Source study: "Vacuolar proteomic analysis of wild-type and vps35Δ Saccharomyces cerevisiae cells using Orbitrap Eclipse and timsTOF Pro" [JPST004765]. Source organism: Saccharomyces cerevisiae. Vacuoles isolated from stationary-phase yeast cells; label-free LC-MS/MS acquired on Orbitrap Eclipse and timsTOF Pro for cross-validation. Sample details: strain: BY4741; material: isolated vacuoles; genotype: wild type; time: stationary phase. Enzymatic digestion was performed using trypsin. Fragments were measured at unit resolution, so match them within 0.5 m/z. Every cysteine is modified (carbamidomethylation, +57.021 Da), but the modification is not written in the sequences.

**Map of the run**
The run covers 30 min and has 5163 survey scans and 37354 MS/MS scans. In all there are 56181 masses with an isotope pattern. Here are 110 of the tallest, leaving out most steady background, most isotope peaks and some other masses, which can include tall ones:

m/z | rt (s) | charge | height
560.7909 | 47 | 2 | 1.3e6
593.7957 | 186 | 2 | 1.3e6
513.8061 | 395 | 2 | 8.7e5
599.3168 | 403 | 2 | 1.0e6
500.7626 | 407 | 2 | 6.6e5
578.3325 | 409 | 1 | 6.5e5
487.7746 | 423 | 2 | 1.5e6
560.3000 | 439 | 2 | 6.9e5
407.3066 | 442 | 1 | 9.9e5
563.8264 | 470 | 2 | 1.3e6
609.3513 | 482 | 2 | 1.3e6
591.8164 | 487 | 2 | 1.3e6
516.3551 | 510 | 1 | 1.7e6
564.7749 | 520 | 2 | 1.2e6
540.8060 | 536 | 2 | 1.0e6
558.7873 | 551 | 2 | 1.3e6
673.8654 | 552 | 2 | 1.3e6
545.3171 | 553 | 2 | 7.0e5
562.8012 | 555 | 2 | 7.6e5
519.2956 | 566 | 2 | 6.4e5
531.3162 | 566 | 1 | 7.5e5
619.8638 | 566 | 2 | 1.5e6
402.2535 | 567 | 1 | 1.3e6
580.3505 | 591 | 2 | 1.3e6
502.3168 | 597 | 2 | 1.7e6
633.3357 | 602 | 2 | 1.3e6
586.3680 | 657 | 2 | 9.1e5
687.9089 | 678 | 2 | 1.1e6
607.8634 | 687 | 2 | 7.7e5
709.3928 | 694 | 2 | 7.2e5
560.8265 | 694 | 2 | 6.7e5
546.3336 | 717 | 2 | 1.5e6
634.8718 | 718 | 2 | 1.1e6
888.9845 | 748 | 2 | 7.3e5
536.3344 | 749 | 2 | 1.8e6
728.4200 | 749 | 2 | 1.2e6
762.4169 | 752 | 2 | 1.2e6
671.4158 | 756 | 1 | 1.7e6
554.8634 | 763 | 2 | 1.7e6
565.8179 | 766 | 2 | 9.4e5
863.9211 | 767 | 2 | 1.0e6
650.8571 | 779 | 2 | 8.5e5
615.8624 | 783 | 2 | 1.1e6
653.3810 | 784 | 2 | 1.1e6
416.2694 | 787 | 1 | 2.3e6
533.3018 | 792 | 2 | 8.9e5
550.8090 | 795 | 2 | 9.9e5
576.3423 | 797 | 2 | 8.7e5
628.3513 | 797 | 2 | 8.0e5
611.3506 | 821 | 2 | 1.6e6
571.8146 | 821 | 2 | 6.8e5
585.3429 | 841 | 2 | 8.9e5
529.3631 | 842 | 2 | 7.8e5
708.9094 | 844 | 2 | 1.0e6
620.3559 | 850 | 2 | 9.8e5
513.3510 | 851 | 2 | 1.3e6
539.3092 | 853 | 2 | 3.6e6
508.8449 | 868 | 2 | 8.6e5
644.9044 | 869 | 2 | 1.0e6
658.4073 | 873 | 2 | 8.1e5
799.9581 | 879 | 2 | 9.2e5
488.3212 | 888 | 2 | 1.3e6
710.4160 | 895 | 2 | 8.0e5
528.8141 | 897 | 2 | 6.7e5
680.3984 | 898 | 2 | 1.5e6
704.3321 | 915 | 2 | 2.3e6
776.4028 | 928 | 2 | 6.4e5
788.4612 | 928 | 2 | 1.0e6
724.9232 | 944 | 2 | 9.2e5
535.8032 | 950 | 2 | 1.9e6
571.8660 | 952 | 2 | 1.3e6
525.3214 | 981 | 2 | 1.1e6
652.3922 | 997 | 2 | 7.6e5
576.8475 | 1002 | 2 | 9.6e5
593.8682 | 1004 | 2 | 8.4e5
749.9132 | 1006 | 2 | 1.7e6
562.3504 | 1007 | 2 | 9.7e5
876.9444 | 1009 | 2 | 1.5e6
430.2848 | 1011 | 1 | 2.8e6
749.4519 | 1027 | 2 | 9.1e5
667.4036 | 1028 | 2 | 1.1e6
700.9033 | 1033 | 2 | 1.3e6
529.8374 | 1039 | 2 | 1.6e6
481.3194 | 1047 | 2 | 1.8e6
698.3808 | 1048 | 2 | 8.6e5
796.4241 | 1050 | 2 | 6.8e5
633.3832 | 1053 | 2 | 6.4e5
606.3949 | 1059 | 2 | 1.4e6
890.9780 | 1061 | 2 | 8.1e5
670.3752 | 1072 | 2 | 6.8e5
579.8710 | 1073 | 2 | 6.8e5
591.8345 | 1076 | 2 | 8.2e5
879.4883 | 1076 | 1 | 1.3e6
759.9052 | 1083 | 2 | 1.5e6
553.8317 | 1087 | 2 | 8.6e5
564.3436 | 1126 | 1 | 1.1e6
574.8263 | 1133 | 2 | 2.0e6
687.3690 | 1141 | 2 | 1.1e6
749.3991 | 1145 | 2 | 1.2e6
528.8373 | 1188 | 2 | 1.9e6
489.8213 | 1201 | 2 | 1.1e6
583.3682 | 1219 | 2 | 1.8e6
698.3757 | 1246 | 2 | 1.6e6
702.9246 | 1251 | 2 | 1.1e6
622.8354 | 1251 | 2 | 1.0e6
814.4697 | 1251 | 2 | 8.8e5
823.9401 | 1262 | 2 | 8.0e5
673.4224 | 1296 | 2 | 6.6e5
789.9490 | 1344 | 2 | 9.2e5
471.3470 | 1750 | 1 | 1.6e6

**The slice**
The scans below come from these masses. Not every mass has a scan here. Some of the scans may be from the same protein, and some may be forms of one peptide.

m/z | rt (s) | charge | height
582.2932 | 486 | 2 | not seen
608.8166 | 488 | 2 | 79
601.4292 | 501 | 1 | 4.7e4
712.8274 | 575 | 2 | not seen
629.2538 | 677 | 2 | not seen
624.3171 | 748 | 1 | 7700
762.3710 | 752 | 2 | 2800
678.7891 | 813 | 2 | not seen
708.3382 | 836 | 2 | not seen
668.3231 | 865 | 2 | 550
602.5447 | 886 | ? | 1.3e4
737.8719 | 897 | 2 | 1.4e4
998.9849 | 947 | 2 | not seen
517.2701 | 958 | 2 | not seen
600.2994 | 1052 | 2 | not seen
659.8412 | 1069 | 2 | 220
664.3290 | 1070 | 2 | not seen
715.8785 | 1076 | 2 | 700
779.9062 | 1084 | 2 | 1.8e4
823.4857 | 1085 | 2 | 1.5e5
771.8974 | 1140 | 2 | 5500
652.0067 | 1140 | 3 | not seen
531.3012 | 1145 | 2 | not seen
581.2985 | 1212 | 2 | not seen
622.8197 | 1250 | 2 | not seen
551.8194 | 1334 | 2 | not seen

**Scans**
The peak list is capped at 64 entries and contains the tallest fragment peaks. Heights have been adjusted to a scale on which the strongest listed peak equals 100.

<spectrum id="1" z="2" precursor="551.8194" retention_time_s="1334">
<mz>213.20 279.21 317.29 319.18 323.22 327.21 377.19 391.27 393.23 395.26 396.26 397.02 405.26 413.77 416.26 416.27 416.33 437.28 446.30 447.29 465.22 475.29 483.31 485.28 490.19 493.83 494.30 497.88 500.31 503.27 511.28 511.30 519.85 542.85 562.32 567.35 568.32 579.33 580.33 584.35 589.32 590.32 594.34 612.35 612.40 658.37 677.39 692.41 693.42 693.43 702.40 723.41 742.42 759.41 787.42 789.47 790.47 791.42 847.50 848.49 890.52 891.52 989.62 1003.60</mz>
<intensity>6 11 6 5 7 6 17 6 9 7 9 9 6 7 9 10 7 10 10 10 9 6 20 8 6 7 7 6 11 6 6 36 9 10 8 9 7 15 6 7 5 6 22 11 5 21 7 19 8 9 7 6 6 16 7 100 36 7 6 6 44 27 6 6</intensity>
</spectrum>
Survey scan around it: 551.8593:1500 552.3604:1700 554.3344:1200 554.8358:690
ID: VITPIYHFI
Match confidence: 0.99
Next best: nothing close
Fragment assignments: 789.47 = y6+ | 890.52 = y7+ | 790.47 = y6+ M+1 | 891.52 = y7+ M+1 | 692.41 = y5+ | 579.33 = y4+ | 279.21 = y2+ | 416.27 = y3+ | 542.85 = precursor-H2O++ | 393.23 = b4-H2O+ | 693.42 = y5+ M+1 | 395.26 = y6++ | 213.20 = b2+ | 1003.60 = y8+ | 580.33 = y4+ M+1

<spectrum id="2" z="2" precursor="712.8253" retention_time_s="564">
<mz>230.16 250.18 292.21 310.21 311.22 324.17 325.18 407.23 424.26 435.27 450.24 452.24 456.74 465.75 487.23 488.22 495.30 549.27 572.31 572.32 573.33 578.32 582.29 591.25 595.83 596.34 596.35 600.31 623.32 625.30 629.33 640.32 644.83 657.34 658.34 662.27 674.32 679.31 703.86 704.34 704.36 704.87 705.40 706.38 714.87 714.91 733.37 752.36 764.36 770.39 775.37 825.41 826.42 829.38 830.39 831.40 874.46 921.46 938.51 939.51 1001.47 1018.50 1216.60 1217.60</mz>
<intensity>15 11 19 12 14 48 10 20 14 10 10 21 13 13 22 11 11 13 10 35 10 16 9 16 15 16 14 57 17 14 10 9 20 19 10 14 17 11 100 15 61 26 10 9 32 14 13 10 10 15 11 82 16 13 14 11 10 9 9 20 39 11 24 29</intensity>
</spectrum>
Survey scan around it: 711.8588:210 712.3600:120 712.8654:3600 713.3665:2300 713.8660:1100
ID: HADYIGGDTANYK
Match confidence: 0.99
Next best: nothing close
Fragment assignments: 703.86 = precursor-H2O++ | 825.41 = y8+ | 600.31 = b5+ | 324.17 = b3+ | 1001.47 = b10+ | 572.32 = a5+ | 1216.60 = y11+ | 487.23 = b4+ | 407.23 = y3-NH3+ | 657.34 = b6+ | 292.21 = y2-H2O+ | 596.34 = y5+ | 826.42 = y8+ M+1 | 578.32 = y5-H2O+ | 424.26 = y3+ | 829.38 = b8+ | 310.21 = y2+ | 495.30 = y4+ | 629.33 = a6+ | 658.34 = b6+ M+1 | 582.29 = b5-H2O+ | 938.51 = y9+ | 921.46 = y9-NH3+

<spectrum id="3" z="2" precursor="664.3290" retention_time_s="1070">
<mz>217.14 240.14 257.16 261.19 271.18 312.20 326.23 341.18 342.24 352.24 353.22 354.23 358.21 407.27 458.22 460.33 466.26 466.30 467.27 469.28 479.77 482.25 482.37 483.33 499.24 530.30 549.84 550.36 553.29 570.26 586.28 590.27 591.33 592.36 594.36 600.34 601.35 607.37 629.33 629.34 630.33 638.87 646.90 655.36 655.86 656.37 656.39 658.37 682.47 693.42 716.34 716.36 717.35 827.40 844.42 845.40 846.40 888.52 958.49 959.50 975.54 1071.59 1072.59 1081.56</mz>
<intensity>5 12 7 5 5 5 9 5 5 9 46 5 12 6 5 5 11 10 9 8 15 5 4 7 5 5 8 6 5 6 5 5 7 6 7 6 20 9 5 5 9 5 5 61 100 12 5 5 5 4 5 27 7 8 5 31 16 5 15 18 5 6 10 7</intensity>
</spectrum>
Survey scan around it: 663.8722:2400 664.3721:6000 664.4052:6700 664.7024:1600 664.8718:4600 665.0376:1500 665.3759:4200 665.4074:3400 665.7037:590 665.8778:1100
ID: QQLLESYFDGK
Match confidence: 0.99
Next best: nothing close
Fragment assignments: 655.36 = precursor-H2O++ | 353.22 = b3-NH3+ | 845.40 = y7+ | 716.36 = y6+ | 846.40 = y7+ M+1 | 479.77 = y8++ | 958.49 = y8+ | 240.14 = b2-NH3+ | 466.26 = y4+ or b4-NH3+ | 352.24 = b3-H2O+ | 827.40 = y7-H2O+ | 257.16 = b2+ | 594.36 = b5-H2O+ | 717.35 = y6+ M+1 | 483.33 = b4+ | 1071.59 = y9+ | 600.34 = y10++ | 629.34 = y5+ | 844.42 = b7-H2O+ | 354.23 = b3-NH3+ M+1 | 342.24 = a3+

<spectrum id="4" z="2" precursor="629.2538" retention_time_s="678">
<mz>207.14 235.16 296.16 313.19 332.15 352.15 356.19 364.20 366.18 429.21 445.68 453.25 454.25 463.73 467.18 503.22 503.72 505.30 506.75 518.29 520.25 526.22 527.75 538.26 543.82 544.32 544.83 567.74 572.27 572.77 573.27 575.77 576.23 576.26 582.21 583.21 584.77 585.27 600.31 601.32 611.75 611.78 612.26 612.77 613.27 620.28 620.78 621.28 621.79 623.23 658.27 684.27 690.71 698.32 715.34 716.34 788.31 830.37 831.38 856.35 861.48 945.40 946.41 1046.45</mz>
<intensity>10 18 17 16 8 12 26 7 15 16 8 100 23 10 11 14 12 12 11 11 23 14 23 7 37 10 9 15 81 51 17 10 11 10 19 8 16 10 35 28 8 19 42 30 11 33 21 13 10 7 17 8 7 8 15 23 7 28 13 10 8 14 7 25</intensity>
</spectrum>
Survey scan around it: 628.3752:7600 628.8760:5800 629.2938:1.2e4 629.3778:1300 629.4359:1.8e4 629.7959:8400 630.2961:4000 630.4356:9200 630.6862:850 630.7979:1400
ID: NPTDDDFPHEA
Match confidence: 0.99
Next best: nothing close
Fragment assignments: 453.25 = y4+ | 572.27 = y10++ | 600.31 = y5+ | 620.28 = precursor-H2O++ | 830.37 = y7+ | 356.19 = y3+ | 1046.45 = y9+ | 454.25 = y4+ M+1 | 658.27 = b6+ | 296.16 = b3-NH3+ | 313.19 = b3+ | 715.34 = y6+ | 526.22 = b5-NH3+ | 945.40 = y8+ | 831.38 = y7+ M+1 | 946.41 = y8+ M+1 | 788.31 = b7-NH3+

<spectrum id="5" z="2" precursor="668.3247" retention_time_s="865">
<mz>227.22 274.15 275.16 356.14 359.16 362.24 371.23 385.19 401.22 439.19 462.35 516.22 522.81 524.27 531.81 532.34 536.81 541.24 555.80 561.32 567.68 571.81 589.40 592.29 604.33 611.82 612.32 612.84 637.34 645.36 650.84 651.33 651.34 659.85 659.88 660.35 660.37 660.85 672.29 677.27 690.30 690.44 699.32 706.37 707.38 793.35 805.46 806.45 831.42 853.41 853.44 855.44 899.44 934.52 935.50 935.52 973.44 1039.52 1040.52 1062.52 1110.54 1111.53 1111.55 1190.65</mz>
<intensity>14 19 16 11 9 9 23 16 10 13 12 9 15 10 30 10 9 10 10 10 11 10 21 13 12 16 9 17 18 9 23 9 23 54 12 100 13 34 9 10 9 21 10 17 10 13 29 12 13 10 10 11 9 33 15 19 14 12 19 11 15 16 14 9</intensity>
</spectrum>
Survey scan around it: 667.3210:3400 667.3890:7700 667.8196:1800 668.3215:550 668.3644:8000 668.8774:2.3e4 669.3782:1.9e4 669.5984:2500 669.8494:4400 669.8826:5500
ID: WSQEDTELLSK
Match confidence: 0.99
Next best: nothing close
Fragment assignments: 934.52 = y8+ | 531.81 = y9++ | 805.46 = y7+ | 690.44 = y6+ | 589.40 = y5+ | 274.15 = b2+ | 385.19 = b3-NH3+ | 935.50 = y8+ M+1 | 806.45 = y7+ M+1 | 1062.52 = y9+

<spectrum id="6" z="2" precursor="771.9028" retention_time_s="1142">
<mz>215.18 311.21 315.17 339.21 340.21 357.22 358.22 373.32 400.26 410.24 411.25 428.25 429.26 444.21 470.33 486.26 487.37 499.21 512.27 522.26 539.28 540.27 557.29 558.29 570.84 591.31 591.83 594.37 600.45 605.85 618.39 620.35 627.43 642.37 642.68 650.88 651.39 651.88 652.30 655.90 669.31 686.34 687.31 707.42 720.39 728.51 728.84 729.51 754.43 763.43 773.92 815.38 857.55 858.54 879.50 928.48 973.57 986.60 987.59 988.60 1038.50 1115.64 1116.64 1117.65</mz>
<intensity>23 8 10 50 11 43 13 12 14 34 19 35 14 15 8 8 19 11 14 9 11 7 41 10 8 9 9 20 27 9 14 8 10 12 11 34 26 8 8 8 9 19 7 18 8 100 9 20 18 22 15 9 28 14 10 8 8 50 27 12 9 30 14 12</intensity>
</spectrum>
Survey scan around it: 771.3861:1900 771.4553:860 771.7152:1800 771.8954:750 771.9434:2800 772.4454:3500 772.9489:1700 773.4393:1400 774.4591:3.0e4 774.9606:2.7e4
ID: ELNAEEEGALNILK
Match confidence: 0.99
Next best: nothing close
Fragment assignments: 728.51 = y7+ | 339.21 = b3-H2O+ | 986.60 = y9+ | 357.22 = b3+ | 557.29 = b5+ | 428.25 = b4+ | 410.24 = b4-H2O+ | 650.88 = y12++ | 1115.64 = y10+ | 857.55 = y8+ | 987.59 = y9+ M+1 | 600.45 = y5+ | 215.18 = a2+ | 487.37 = y4+ | 686.34 = b6+ | 707.42 = y13++ | 400.26 = a4+ | 1116.64 = y10+ M+1 | 429.26 = b4+ M+1 | 858.54 = y8+ M+1 | 358.22 = b3+ M+1 | 373.32 = y3+ | 539.28 = b5-H2O+ | 558.29 = b5+ M+1 | 815.38 = b7+ | 669.31 = b6-NH3+ | 1038.50 = b10-H2O+ | 470.33 = y4-NH3+ | 687.31 = b6+ M+1

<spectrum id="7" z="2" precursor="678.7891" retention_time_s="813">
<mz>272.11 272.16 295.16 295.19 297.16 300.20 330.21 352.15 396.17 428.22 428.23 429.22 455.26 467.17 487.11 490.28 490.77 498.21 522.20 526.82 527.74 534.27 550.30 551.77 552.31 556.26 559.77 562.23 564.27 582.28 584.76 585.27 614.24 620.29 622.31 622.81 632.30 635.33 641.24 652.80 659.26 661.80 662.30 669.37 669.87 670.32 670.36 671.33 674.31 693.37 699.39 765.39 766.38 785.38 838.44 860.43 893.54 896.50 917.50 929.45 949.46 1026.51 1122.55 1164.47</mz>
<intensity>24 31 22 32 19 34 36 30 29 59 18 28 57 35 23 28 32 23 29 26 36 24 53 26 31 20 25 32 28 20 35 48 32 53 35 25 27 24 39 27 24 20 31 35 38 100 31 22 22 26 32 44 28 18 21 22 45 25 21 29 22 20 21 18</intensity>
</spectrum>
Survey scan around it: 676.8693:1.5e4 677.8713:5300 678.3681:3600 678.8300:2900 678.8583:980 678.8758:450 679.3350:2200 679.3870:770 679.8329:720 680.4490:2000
Relative to scan 4, the neutral mass is about 99.07 Da heavier. Shifted by that mass: that scan's y3+ to 455.26 (y4+ here), y4+ to 552.31 (y5+ here), y5+ to 699.39 (y6+ here), y7+ to 929.45 (y8+ here).
ID: NPTDDDFPHEAV
Match confidence: 0.99
Next best: nothing close
Fragment assignments: 428.22 = b4+ | 455.26 = y4+ | 620.29 = b11++ | 669.87 = precursor-H2O++ | 699.39 = y6+ | 295.19 = b3-H2O+ | 552.31 = y5+ | 929.45 = y8+ | 534.27 = y5-H2O+ | 1026.51 = y9-H2O+

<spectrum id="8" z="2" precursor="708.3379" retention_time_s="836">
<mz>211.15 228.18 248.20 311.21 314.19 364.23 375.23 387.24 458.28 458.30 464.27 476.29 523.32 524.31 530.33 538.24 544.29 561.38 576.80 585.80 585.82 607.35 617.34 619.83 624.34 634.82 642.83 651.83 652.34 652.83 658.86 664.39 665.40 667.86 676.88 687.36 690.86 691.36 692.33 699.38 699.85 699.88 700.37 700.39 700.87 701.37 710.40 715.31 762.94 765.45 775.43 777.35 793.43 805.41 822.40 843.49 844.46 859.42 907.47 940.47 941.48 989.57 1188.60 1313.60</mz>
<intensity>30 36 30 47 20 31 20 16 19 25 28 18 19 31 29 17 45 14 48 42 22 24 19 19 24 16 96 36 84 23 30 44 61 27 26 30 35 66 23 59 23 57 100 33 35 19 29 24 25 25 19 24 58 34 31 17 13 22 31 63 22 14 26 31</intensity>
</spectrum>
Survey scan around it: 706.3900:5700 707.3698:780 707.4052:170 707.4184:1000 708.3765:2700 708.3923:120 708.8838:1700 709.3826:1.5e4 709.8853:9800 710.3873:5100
ID: LNTFM[Oxidation]ESITDTK
Match confidence: 0.99
Next best: nothing close
Fragment assignments: 940.47 = y8+ | 699.38 = precursor-H2O++ | 793.43 = y7+ | 311.21 = b3-H2O+ | 544.29 = y9++ | 664.39 = y6+ | 651.83 = y11++ | 228.18 = b2+ | 248.20 = y2+ | 211.15 = b2-NH3+ | 464.27 = y4+ | 1188.60 = y10+ | 458.30 = b4-H2O+ | 941.48 = y8+ M+1 | 775.43 = y7-H2O+ | 476.29 = b4+

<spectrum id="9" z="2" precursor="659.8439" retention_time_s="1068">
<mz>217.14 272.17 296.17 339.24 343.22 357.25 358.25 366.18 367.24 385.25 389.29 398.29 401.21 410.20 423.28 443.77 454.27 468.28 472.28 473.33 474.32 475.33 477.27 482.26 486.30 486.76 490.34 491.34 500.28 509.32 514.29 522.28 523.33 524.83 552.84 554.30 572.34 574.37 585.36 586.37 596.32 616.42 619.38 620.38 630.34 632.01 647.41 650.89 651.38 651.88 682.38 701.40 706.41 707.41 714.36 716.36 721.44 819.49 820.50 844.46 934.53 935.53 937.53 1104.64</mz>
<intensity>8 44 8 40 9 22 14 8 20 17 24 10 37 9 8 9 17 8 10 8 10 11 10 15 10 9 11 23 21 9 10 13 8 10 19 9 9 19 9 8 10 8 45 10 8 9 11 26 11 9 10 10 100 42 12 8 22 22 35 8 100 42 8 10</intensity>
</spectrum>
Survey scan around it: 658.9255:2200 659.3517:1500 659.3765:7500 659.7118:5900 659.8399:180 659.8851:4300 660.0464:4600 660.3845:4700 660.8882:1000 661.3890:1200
ID: VDGIDLSETLTR
Match confidence: 0.99
Next best: nothing close
Fragment assignments: 934.53 = y8+ | 706.41 = y6+ | 619.38 = y5+ | 272.17 = b3+ | 935.53 = y8+ M+1 | 707.41 = y6+ M+1 | 650.89 = precursor-H2O++ | 389.29 = y3+ | 357.25 = a4+ | 819.49 = y7+ | 500.28 = b5+ | 367.24 = b4-H2O+ | 552.84 = y10++ | 385.25 = b4+ | 482.26 = b5-H2O+ | 490.34 = y4+ | 620.38 = y5+ M+1 | 472.28 = a5+ or y4-H2O+ | 682.38 = b7-H2O+ | 1104.64 = y10+ | 585.36 = a6+

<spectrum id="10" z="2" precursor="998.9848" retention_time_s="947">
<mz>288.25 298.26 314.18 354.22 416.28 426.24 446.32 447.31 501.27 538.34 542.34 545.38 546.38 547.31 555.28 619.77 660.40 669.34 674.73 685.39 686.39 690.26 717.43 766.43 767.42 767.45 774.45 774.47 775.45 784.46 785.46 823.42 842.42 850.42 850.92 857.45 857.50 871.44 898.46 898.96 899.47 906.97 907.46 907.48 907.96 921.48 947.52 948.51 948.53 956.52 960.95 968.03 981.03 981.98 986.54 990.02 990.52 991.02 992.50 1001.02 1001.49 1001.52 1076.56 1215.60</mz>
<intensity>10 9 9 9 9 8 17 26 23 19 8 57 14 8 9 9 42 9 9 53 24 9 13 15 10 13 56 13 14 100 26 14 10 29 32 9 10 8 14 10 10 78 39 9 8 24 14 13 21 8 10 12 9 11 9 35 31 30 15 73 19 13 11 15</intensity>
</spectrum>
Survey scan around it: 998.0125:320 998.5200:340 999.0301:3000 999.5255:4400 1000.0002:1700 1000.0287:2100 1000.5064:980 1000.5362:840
ID: AIIGSNEVYEM[Oxidation]GGDVGTIR
Match confidence: 0.99
Next best: nothing close
Fragment assignments: 784.46 = b8+ | 906.97 = y17++ | 545.38 = y5+ | 774.45 = y8+ | 685.39 = b7+ | 660.40 = y6+ | 990.02 = precursor-H2O++ | 850.42 = y16++ | 785.46 = b8+ M+1 | 686.39 = b7+ M+1 | 921.48 = y9+ | 538.34 = b6-H2O+ | 446.32 = y4+ | 766.43 = b8-H2O+ | 947.52 = b9+ | 546.38 = y5+ M+1 | 717.43 = y7+ | 1076.56 = b10+ | 288.25 = y2+ | 298.26 = b3+

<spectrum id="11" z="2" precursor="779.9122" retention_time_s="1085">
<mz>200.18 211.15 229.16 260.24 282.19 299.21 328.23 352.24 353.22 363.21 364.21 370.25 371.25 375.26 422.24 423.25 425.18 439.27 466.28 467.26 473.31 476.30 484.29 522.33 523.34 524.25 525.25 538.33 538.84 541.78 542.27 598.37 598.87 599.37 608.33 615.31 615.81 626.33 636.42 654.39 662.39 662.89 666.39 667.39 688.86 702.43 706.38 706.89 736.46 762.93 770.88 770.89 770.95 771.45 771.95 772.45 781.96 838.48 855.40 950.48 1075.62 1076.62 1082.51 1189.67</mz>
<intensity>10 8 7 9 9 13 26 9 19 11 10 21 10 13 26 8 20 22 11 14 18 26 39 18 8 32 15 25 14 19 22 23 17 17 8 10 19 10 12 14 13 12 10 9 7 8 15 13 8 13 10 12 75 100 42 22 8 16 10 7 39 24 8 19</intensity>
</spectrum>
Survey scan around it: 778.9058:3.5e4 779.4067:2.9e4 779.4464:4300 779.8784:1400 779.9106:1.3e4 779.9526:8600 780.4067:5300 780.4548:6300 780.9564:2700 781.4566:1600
ID: QVAANPQNTIFDIK
Match confidence: 0.99
Next best: nothing close
Fragment assignments: 770.95 = precursor-H2O++ | 484.29 = b5+ | 1075.62 = y9+ | 538.33 = y9++ | 1076.62 = y9+ M+1 | 370.25 = b4+ | 1189.67 = y10+ | 353.22 = b4-NH3+ | 522.33 = y4+ | 467.26 = b5-NH3+ | 375.26 = y3+ | 299.21 = b3+ | 466.28 = b5-H2O+ | 200.18 = a2+ | 666.39 = y12++ | 282.19 = b3-NH3+ | 352.24 = b4-H2O+ | 260.24 = y2+ | 523.34 = y4+ M+1 | 736.46 = y6+ | 211.15 = b2-NH3+

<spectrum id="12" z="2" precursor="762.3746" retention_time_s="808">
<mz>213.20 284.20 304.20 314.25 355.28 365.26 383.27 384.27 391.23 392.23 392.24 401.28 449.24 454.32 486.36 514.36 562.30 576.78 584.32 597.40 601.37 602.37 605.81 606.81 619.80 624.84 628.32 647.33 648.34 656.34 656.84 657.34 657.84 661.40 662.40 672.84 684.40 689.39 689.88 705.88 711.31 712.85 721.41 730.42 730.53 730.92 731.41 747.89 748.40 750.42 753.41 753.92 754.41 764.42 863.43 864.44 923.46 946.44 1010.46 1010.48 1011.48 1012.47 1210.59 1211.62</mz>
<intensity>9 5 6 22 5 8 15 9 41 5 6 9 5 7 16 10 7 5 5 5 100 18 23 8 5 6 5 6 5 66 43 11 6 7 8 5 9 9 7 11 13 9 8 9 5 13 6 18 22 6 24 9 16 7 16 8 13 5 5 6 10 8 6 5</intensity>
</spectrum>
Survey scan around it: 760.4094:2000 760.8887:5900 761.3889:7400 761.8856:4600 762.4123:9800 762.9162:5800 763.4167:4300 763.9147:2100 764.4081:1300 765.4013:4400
ID: LVTSIM[Oxidation]DM[Oxidation]PISRE
Match confidence: 0.99
Next best: nothing close
Fragment assignments: 601.37 = y5+ | 656.34 = y11++ | 391.23 = y3+ | 753.41 = precursor-H2O++ | 605.81 = y10++ | 748.40 = y6+ | 314.25 = b3+ | 602.37 = y5+ M+1 | 486.36 = a5+ | 863.43 = y7+ | 383.27 = b4-H2O+ | 923.46 = b8+ | 705.88 = y12++ | 514.36 = b5+ | 401.28 = b4+ | 730.42 = y6-H2O+ | 213.20 = b2+ | 864.44 = y7+ M+1 | 562.30 = y9++ | 661.40 = b6+ | 647.33 = y11-H2O++ | 304.20 = y2+ | 1010.48 = y8+ | 1210.59 = y10+ | 392.23 = y3+ M+1 | 584.32 = y5-NH3+ | 1211.62 = y10+ M+1

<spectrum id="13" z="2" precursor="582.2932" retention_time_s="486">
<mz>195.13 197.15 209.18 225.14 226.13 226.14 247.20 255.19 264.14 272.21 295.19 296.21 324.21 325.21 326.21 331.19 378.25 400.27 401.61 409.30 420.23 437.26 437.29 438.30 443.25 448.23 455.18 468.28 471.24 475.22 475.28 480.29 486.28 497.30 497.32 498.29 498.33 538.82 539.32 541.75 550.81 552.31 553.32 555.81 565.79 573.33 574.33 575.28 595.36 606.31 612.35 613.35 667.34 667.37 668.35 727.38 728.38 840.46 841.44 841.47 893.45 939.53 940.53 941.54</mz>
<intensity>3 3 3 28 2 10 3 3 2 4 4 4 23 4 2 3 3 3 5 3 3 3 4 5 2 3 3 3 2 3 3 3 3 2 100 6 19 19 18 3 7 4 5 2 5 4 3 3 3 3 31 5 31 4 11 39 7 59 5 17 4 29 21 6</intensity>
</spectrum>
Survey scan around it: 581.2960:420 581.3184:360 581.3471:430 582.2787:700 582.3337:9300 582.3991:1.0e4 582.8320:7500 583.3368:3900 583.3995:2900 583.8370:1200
ID: SHVLDDPQPR
Match confidence: 0.99
Next best: nothing close
Fragment assignments: 497.32 = y4+ | 840.46 = y7+ | 727.38 = y6+ | 612.35 = y5+ | 667.34 = b6+ | 939.53 = y8+ | 225.14 = b2+ | 324.21 = b3+ | 940.53 = y8+ M+1 | 538.82 = y9++ | 728.38 = y6+ M+1 | 498.29 = y4+ M+1 | 613.35 = y5+ M+1 | 841.44 = y7+ M+1 | 552.31 = b5+ | 272.21 = y2+ | 437.29 = b4+ | 595.36 = y5-NH3+ | 255.19 = y2-NH3+ | 400.27 = y3+ | 409.30 = a4+ | 480.29 = y4-NH3+ | 197.15 = a2+

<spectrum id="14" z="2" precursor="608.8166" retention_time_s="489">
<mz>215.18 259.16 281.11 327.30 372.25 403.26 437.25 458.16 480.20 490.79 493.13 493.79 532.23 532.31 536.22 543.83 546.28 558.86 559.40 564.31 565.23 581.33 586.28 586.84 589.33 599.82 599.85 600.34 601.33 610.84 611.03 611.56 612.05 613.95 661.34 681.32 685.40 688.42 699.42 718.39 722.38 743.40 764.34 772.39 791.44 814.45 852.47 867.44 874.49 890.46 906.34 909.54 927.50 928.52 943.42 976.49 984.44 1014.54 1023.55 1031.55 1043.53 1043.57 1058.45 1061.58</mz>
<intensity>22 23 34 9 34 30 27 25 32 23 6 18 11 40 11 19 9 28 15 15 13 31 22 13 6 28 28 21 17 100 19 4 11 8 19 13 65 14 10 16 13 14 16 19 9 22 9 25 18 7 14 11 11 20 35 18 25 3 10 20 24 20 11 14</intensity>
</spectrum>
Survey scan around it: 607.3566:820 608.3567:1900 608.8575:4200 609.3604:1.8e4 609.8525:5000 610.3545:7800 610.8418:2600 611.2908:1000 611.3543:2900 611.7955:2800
ID: GRLTQEEIDR
Match confidence: 0.98
Next best: nothing close
Fragment assignments: 685.40 = b6+ | 532.31 = y4+ | 403.26 = y3+ | 599.85 = precursor-H2O++ | 814.45 = b7+ | 661.34 = y5+ | 772.39 = y6-NH3+ | 909.54 = b8-H2O+ | 927.50 = b8+ | 327.30 = b3+ | 890.46 = y7+ | 1014.54 = a9+

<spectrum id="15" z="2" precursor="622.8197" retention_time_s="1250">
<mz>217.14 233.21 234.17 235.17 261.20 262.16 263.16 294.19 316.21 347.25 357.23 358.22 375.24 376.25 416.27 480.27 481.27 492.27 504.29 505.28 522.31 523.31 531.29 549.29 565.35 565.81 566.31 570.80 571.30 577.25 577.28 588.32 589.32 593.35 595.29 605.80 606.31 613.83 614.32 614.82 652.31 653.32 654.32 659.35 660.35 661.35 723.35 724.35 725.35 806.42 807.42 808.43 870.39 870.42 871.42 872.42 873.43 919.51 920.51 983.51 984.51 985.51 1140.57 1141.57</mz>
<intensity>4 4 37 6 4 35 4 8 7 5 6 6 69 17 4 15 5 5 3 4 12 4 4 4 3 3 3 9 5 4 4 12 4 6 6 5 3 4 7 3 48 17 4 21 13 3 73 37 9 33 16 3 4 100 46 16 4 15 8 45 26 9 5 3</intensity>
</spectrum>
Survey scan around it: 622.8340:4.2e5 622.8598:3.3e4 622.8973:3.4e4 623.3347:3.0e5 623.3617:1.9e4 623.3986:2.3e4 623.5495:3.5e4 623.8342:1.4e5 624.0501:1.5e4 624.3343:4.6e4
ID: LFNYGKFEVQ
Match confidence: 0.95
Next best: nothing close
Fragment assignments: 870.42 = y7+ | 723.35 = b6+ | 375.24 = y3+ or b3+ | 871.42 = y7+ M+1 | 724.35 = b6+ M+1 | 984.51 = y8+ | 522.31 = y4+ | 985.51 = y8+ M+1 | 595.29 = b5+ | 347.25 = a3+ | 613.83 = precursor-H2O++ | 577.25 = b5-H2O+ | 261.20 = b2+ | 523.31 = y4+ M+1 | 505.28 = y4-NH3+ | 233.21 = a2+ | 566.31 = y9++ | 504.29 = y4-H2O+

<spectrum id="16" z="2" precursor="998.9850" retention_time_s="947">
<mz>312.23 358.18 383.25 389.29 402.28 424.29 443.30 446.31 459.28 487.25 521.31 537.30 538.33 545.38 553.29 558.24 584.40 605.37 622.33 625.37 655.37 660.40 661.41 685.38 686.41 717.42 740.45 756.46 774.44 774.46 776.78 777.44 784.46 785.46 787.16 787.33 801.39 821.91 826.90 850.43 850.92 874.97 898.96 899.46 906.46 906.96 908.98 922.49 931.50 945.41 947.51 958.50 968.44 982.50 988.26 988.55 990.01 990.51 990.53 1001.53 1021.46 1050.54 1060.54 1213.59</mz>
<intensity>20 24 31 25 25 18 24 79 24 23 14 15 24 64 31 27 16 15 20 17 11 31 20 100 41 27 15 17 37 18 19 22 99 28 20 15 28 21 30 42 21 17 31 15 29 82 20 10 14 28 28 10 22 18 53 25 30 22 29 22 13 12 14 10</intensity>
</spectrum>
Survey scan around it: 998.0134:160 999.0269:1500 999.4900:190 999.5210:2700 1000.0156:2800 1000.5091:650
The same precursor as scan 10 and at about the same time. The peaks in common include that scan's b9+, y4+, y5+, y6+, y7+, y8+, y16++ and y17++.
ID: AIIGSNEVYEM[Oxidation]GGDVGTIR
Match confidence: 0.99
Next best: nothing close
Fragment assignments: 685.38 = b7+ | 784.46 = b8+ | 906.96 = y17++ | 446.31 = y4+ | 545.38 = y5+ | 850.43 = y16++ | 686.41 = b7+ M+1 | 774.44 = y8+ | 660.40 = y6+ | 990.01 = precursor-H2O++ | 785.46 = b8+ M+1 | 947.51 = b9+ | 717.42 = y7+ | 389.29 = y3+ | 538.33 = b6-H2O+ | 821.91 = y15++ | 424.29 = b5-H2O+ | 756.46 = a8+ or y8-H2O+ | 1050.54 = y10+ | 1213.59 = y11+

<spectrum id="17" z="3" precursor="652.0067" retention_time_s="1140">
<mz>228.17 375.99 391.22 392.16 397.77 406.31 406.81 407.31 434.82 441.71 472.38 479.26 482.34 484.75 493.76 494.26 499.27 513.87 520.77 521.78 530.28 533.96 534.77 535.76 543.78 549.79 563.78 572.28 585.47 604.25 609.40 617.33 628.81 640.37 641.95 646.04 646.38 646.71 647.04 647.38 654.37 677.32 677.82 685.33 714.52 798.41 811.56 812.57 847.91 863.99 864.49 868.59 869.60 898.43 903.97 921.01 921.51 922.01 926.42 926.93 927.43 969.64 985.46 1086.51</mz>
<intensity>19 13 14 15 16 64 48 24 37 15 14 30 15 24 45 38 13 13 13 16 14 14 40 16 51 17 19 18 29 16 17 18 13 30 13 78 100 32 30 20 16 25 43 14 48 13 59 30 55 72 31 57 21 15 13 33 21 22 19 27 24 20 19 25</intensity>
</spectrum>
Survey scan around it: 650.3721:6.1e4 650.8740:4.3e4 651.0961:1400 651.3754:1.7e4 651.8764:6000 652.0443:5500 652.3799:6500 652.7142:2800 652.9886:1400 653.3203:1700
ID: LNTWHM[Oxidation]DATGPELIVLK
Match confidence: 0.99
Next best: nothing close
Fragment assignments: 646.38 = precursor-H2O+++ | 863.99 = y15++ | 406.31 = y7++ | 811.56 = y7+ | 868.59 = y8+ | 847.91 = b15++ | 543.78 = b9++ | 714.52 = y6+ | 434.82 = y8++ | 921.01 = y16++ | 812.57 = y7+ M+1 | 585.47 = y5+ | 1086.51 = b9+ | 869.60 = y8+ M+1 | 969.64 = y9+ | 985.46 = b8+ | 228.17 = b2+ | 572.28 = b10++ | 685.33 = b12++ | 472.38 = y4+ | 520.77 = y10++ | 798.41 = b14++

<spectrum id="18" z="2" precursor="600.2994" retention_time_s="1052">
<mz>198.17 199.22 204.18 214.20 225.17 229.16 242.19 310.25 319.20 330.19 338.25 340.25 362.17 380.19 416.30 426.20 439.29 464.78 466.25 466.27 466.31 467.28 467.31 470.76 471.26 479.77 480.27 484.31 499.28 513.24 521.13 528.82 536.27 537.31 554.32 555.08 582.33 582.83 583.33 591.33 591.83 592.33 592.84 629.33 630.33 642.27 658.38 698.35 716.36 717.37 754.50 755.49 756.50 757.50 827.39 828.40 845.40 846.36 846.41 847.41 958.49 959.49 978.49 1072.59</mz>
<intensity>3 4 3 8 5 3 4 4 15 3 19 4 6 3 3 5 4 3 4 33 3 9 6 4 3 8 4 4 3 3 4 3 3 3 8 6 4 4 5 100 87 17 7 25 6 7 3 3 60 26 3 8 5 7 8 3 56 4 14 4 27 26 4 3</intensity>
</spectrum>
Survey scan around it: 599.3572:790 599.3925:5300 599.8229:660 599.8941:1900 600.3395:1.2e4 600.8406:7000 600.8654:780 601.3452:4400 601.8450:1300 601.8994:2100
Relative to scan 3, the neutral mass is about 128.06 Da lighter. Shared peaks include scan 3's y5+, y6+, y7+, y8+ and y8++. Moved by the same mass, divided by the ion's charge: that scan's y10++ to 536.27 (y9++ here).
ID: QLLESYFDGK
Match confidence: 0.99
Next best: nothing close
Fragment assignments: 591.33 = precursor-H2O++ | 716.36 = y6+ | 845.40 = y7+ | 466.27 = y4+ | 958.49 = y8+ | 629.33 = y5+ | 338.25 = b3-NH3+ | 319.20 = y3+ | 479.77 = y8++ | 554.32 = b5-NH3+ | 827.39 = y7-H2O+ | 214.20 = a2+ | 630.33 = y5+ M+1 | 225.17 = b2-NH3+ | 242.19 = b2+ | 978.49 = b8-H2O+ | 484.31 = b4+ | 846.36 = y7+ M+1 | 536.27 = y9++ | 698.35 = y6-H2O+ | 204.18 = y2+

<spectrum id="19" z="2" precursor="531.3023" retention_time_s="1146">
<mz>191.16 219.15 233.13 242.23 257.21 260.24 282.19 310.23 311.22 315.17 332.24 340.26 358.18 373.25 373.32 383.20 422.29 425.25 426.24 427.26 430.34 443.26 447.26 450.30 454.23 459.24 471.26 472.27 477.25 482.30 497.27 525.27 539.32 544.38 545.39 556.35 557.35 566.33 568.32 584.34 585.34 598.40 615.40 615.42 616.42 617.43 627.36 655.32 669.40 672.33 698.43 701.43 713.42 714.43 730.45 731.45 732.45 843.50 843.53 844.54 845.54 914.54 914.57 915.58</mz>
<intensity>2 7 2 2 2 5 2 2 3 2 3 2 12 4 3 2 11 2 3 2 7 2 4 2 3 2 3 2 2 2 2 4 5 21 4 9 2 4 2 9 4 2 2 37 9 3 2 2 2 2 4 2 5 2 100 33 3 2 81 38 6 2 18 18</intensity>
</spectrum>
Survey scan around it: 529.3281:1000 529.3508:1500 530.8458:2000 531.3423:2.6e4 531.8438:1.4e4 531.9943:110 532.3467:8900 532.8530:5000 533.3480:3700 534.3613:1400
ID: FALDANGILK
Match confidence: 0.99
Next best: nothing close
Fragment assignments: 730.45 = y7+ | 843.53 = y8+ | 844.54 = y8+ M+1 | 615.42 = y6+ | 731.45 = y7+ M+1 | 544.38 = y5+ | 914.57 = y9+ | 915.58 = b9+ | 422.29 = y8++ | 616.42 = y6+ M+1 | 219.15 = b2+ | 430.34 = y4+ | 713.42 = y7-NH3+ | 260.24 = y2+ | 545.39 = y5+ M+1 | 447.26 = b4+ | 373.25 = y3+ | 332.24 = b3+ | 598.40 = y6-NH3+ | 191.16 = a2+ | 242.23 = y2-H2O+ | 714.43 = y7-NH3+ M+1

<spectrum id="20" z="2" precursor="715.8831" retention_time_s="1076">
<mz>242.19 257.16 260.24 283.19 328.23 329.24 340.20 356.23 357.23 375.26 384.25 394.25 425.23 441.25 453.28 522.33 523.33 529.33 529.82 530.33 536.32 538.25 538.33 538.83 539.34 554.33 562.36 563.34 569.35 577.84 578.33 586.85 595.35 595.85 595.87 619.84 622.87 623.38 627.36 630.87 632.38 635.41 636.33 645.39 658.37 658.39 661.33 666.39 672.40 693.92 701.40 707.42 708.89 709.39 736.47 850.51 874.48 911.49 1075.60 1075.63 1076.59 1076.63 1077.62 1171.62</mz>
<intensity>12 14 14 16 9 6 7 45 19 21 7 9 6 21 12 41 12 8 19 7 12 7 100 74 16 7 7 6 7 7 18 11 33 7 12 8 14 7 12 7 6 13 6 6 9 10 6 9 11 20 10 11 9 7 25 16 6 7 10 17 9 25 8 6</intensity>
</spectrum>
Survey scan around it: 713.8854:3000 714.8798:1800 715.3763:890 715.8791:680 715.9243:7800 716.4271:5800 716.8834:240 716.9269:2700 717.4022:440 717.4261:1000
Relative to scan 11, the neutral mass is about 128.06 Da lighter. Recurring here: that scan's y2+, y3+, y4+, y6+, y9+, y9++ and y12++. Moved by the same mass: scan 11's b4+ to 242.19 (b3+ here), b5+ to 356.23 (b4+ here).
ID: VAANPQNTIFDIK
Match confidence: 0.99
Next best: nothing close
Fragment assignments: 538.33 = y9++ | 356.23 = b4+ | 522.33 = y4+ | 595.35 = y10++ | 736.47 = y6+ | 375.26 = y3+ | 1075.63 = y9+ | 850.51 = y7+ | 260.24 = y2+ | 635.41 = y5+ | 453.28 = b5+ | 523.33 = y4+ M+1 | 242.19 = b3+ | 666.39 = y12++ | 1076.59 = y9+ M+1 | 328.23 = a4+ | 529.33 = y9-H2O++ | 630.87 = y11++ | 636.33 = y5+ M+1 | 425.23 = a5+

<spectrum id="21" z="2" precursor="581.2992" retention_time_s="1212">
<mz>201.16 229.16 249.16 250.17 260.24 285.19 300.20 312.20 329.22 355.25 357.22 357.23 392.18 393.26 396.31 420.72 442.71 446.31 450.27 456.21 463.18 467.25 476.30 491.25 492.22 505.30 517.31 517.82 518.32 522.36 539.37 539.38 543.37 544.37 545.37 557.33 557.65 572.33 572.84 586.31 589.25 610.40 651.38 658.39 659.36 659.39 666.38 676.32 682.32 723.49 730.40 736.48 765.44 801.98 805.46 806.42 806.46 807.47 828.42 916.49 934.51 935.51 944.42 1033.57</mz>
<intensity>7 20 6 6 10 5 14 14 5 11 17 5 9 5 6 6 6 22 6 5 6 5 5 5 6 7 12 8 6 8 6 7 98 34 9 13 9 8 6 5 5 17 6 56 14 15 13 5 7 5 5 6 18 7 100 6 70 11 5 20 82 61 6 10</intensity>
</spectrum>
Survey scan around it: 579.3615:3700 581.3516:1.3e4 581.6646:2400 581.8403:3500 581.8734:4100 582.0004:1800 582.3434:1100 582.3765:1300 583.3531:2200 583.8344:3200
ID: GAVEFDPWLK
Match confidence: 0.99
Next best: nothing close
Fragment assignments: 805.46 = y6+ | 543.37 = y4+ | 934.51 = y7+ | 935.51 = y7+ M+1 | 658.39 = y5+ | 544.37 = y4+ M+1 | 446.31 = y3+ | 916.49 = y7-H2O+ | 357.22 = b4+ | 659.36 = y5+ M+1 | 517.31 = y8++ | 1033.57 = y8+ | 260.24 = y2+ | 572.33 = precursor-H2O++ | 806.42 = y6+ M+1 | 476.30 = a5+ | 329.22 = a4+

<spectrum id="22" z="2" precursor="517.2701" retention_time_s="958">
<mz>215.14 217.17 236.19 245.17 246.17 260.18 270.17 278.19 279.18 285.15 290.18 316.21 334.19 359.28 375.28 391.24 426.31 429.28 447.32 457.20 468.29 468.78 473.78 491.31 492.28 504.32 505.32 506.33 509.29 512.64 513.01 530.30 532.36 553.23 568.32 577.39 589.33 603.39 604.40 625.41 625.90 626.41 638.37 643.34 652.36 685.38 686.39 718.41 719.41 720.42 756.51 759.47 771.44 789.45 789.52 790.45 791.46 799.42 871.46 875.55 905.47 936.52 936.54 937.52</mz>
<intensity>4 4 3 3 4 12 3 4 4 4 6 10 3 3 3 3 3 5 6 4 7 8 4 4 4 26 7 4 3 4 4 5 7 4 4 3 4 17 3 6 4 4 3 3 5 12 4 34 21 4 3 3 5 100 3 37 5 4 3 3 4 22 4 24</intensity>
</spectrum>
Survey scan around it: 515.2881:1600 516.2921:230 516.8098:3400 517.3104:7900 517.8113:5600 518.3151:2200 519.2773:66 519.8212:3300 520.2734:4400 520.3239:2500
ID: PFADVLSER
Match confidence: 0.99
Next best: nothing close
Fragment assignments: 789.45 = y7+ | 718.41 = y6+ | 504.32 = y4+ | 936.52 = y8+ | 603.39 = y5+ | 316.21 = b3+ | 468.78 = y8++ | 505.32 = y4+ M+1 | 625.41 = b6-H2O+ | 530.30 = b5+ | 771.44 = y7-H2O+ | 217.17 = a2+ | 604.40 = y5+ M+1 | 391.24 = y3+ | 245.17 = b2+ | 643.34 = b6+

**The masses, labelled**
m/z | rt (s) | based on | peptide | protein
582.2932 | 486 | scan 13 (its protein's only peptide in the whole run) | SHVLDDPQPR | CSG2 (rests on one peptide)
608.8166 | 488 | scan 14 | GRLTQEEIDR | KAR2
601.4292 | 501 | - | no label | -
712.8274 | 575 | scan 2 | HADYIGGDTANYK | FKS1 (or a close relative)
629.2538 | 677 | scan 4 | NPTDDDFPHEA | TVP18
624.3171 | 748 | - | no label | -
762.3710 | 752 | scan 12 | LVTSIM[Oxidation]DM[Oxidation]PISRE | MVP1
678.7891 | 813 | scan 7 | NPTDDDFPHEAV | TVP18
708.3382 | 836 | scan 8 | LNTFM[Oxidation]ESITDTK | NUP133
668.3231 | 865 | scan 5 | WSQEDTELLSK | YEL043W
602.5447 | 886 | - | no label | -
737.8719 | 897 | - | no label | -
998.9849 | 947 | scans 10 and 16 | AIIGSNEVYEM[Oxidation]GGDVGTIR | CDC11
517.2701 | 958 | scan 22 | PFADVLSER | GLC3
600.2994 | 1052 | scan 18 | QLLESYFDGK | KAR2
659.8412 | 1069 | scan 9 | VDGIDLSETLTR | KAR2
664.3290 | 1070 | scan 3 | QQLLESYFDGK | KAR2
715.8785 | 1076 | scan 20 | VAANPQNTIFDIK | KAR2
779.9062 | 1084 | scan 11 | QVAANPQNTIFDIK | KAR2
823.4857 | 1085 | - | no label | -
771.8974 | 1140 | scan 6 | ELNAEEEGALNILK | VLD1
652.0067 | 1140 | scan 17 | LNTWHM[Oxidation]DATGPELIVLK | VLD1
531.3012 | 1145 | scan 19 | FALDANGILK | KAR2
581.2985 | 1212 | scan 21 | GAVEFDPWLK | GLC3
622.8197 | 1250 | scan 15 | LFNYGKFEVQ | GLC3
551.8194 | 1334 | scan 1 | VITPIYHFI | FKS1

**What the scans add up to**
- Scans 1 and 2: 2 peptides of 1,3-beta-glucan synthase component FKS1 (FKS1, P38631). These scans cover residues 210-222 and 357-365 of its 1876 residues. 1 of the peptides could also come from a close relative.
- Scans 3, 9, 11, 14, 18, 19 and 20: 7 peptides of Endoplasmic reticulum chaperone BiP (KAR2, P16474). These scans cover residues 104-117, 333-344, 392-402, 521-530 and 551-560 of its 682 residues.
- Scans 4 and 7: 2 peptides of Golgi apparatus membrane protein TVP18 (TVP18, Q04767). These scans cover residues 151-162 of its 167 residues.
- Scans 6 and 17: 2 peptides of Vacuole localized DSC protein 1 (VLD1, P40570). These scans cover residues 186-216 of its 242 residues.
- Scans 15, 21 and 22: 3 peptides of 1,4-alpha-glucan-branching enzyme (GLC3, P32775). These scans cover residues 10-28 and 325-334 of its 704 residues.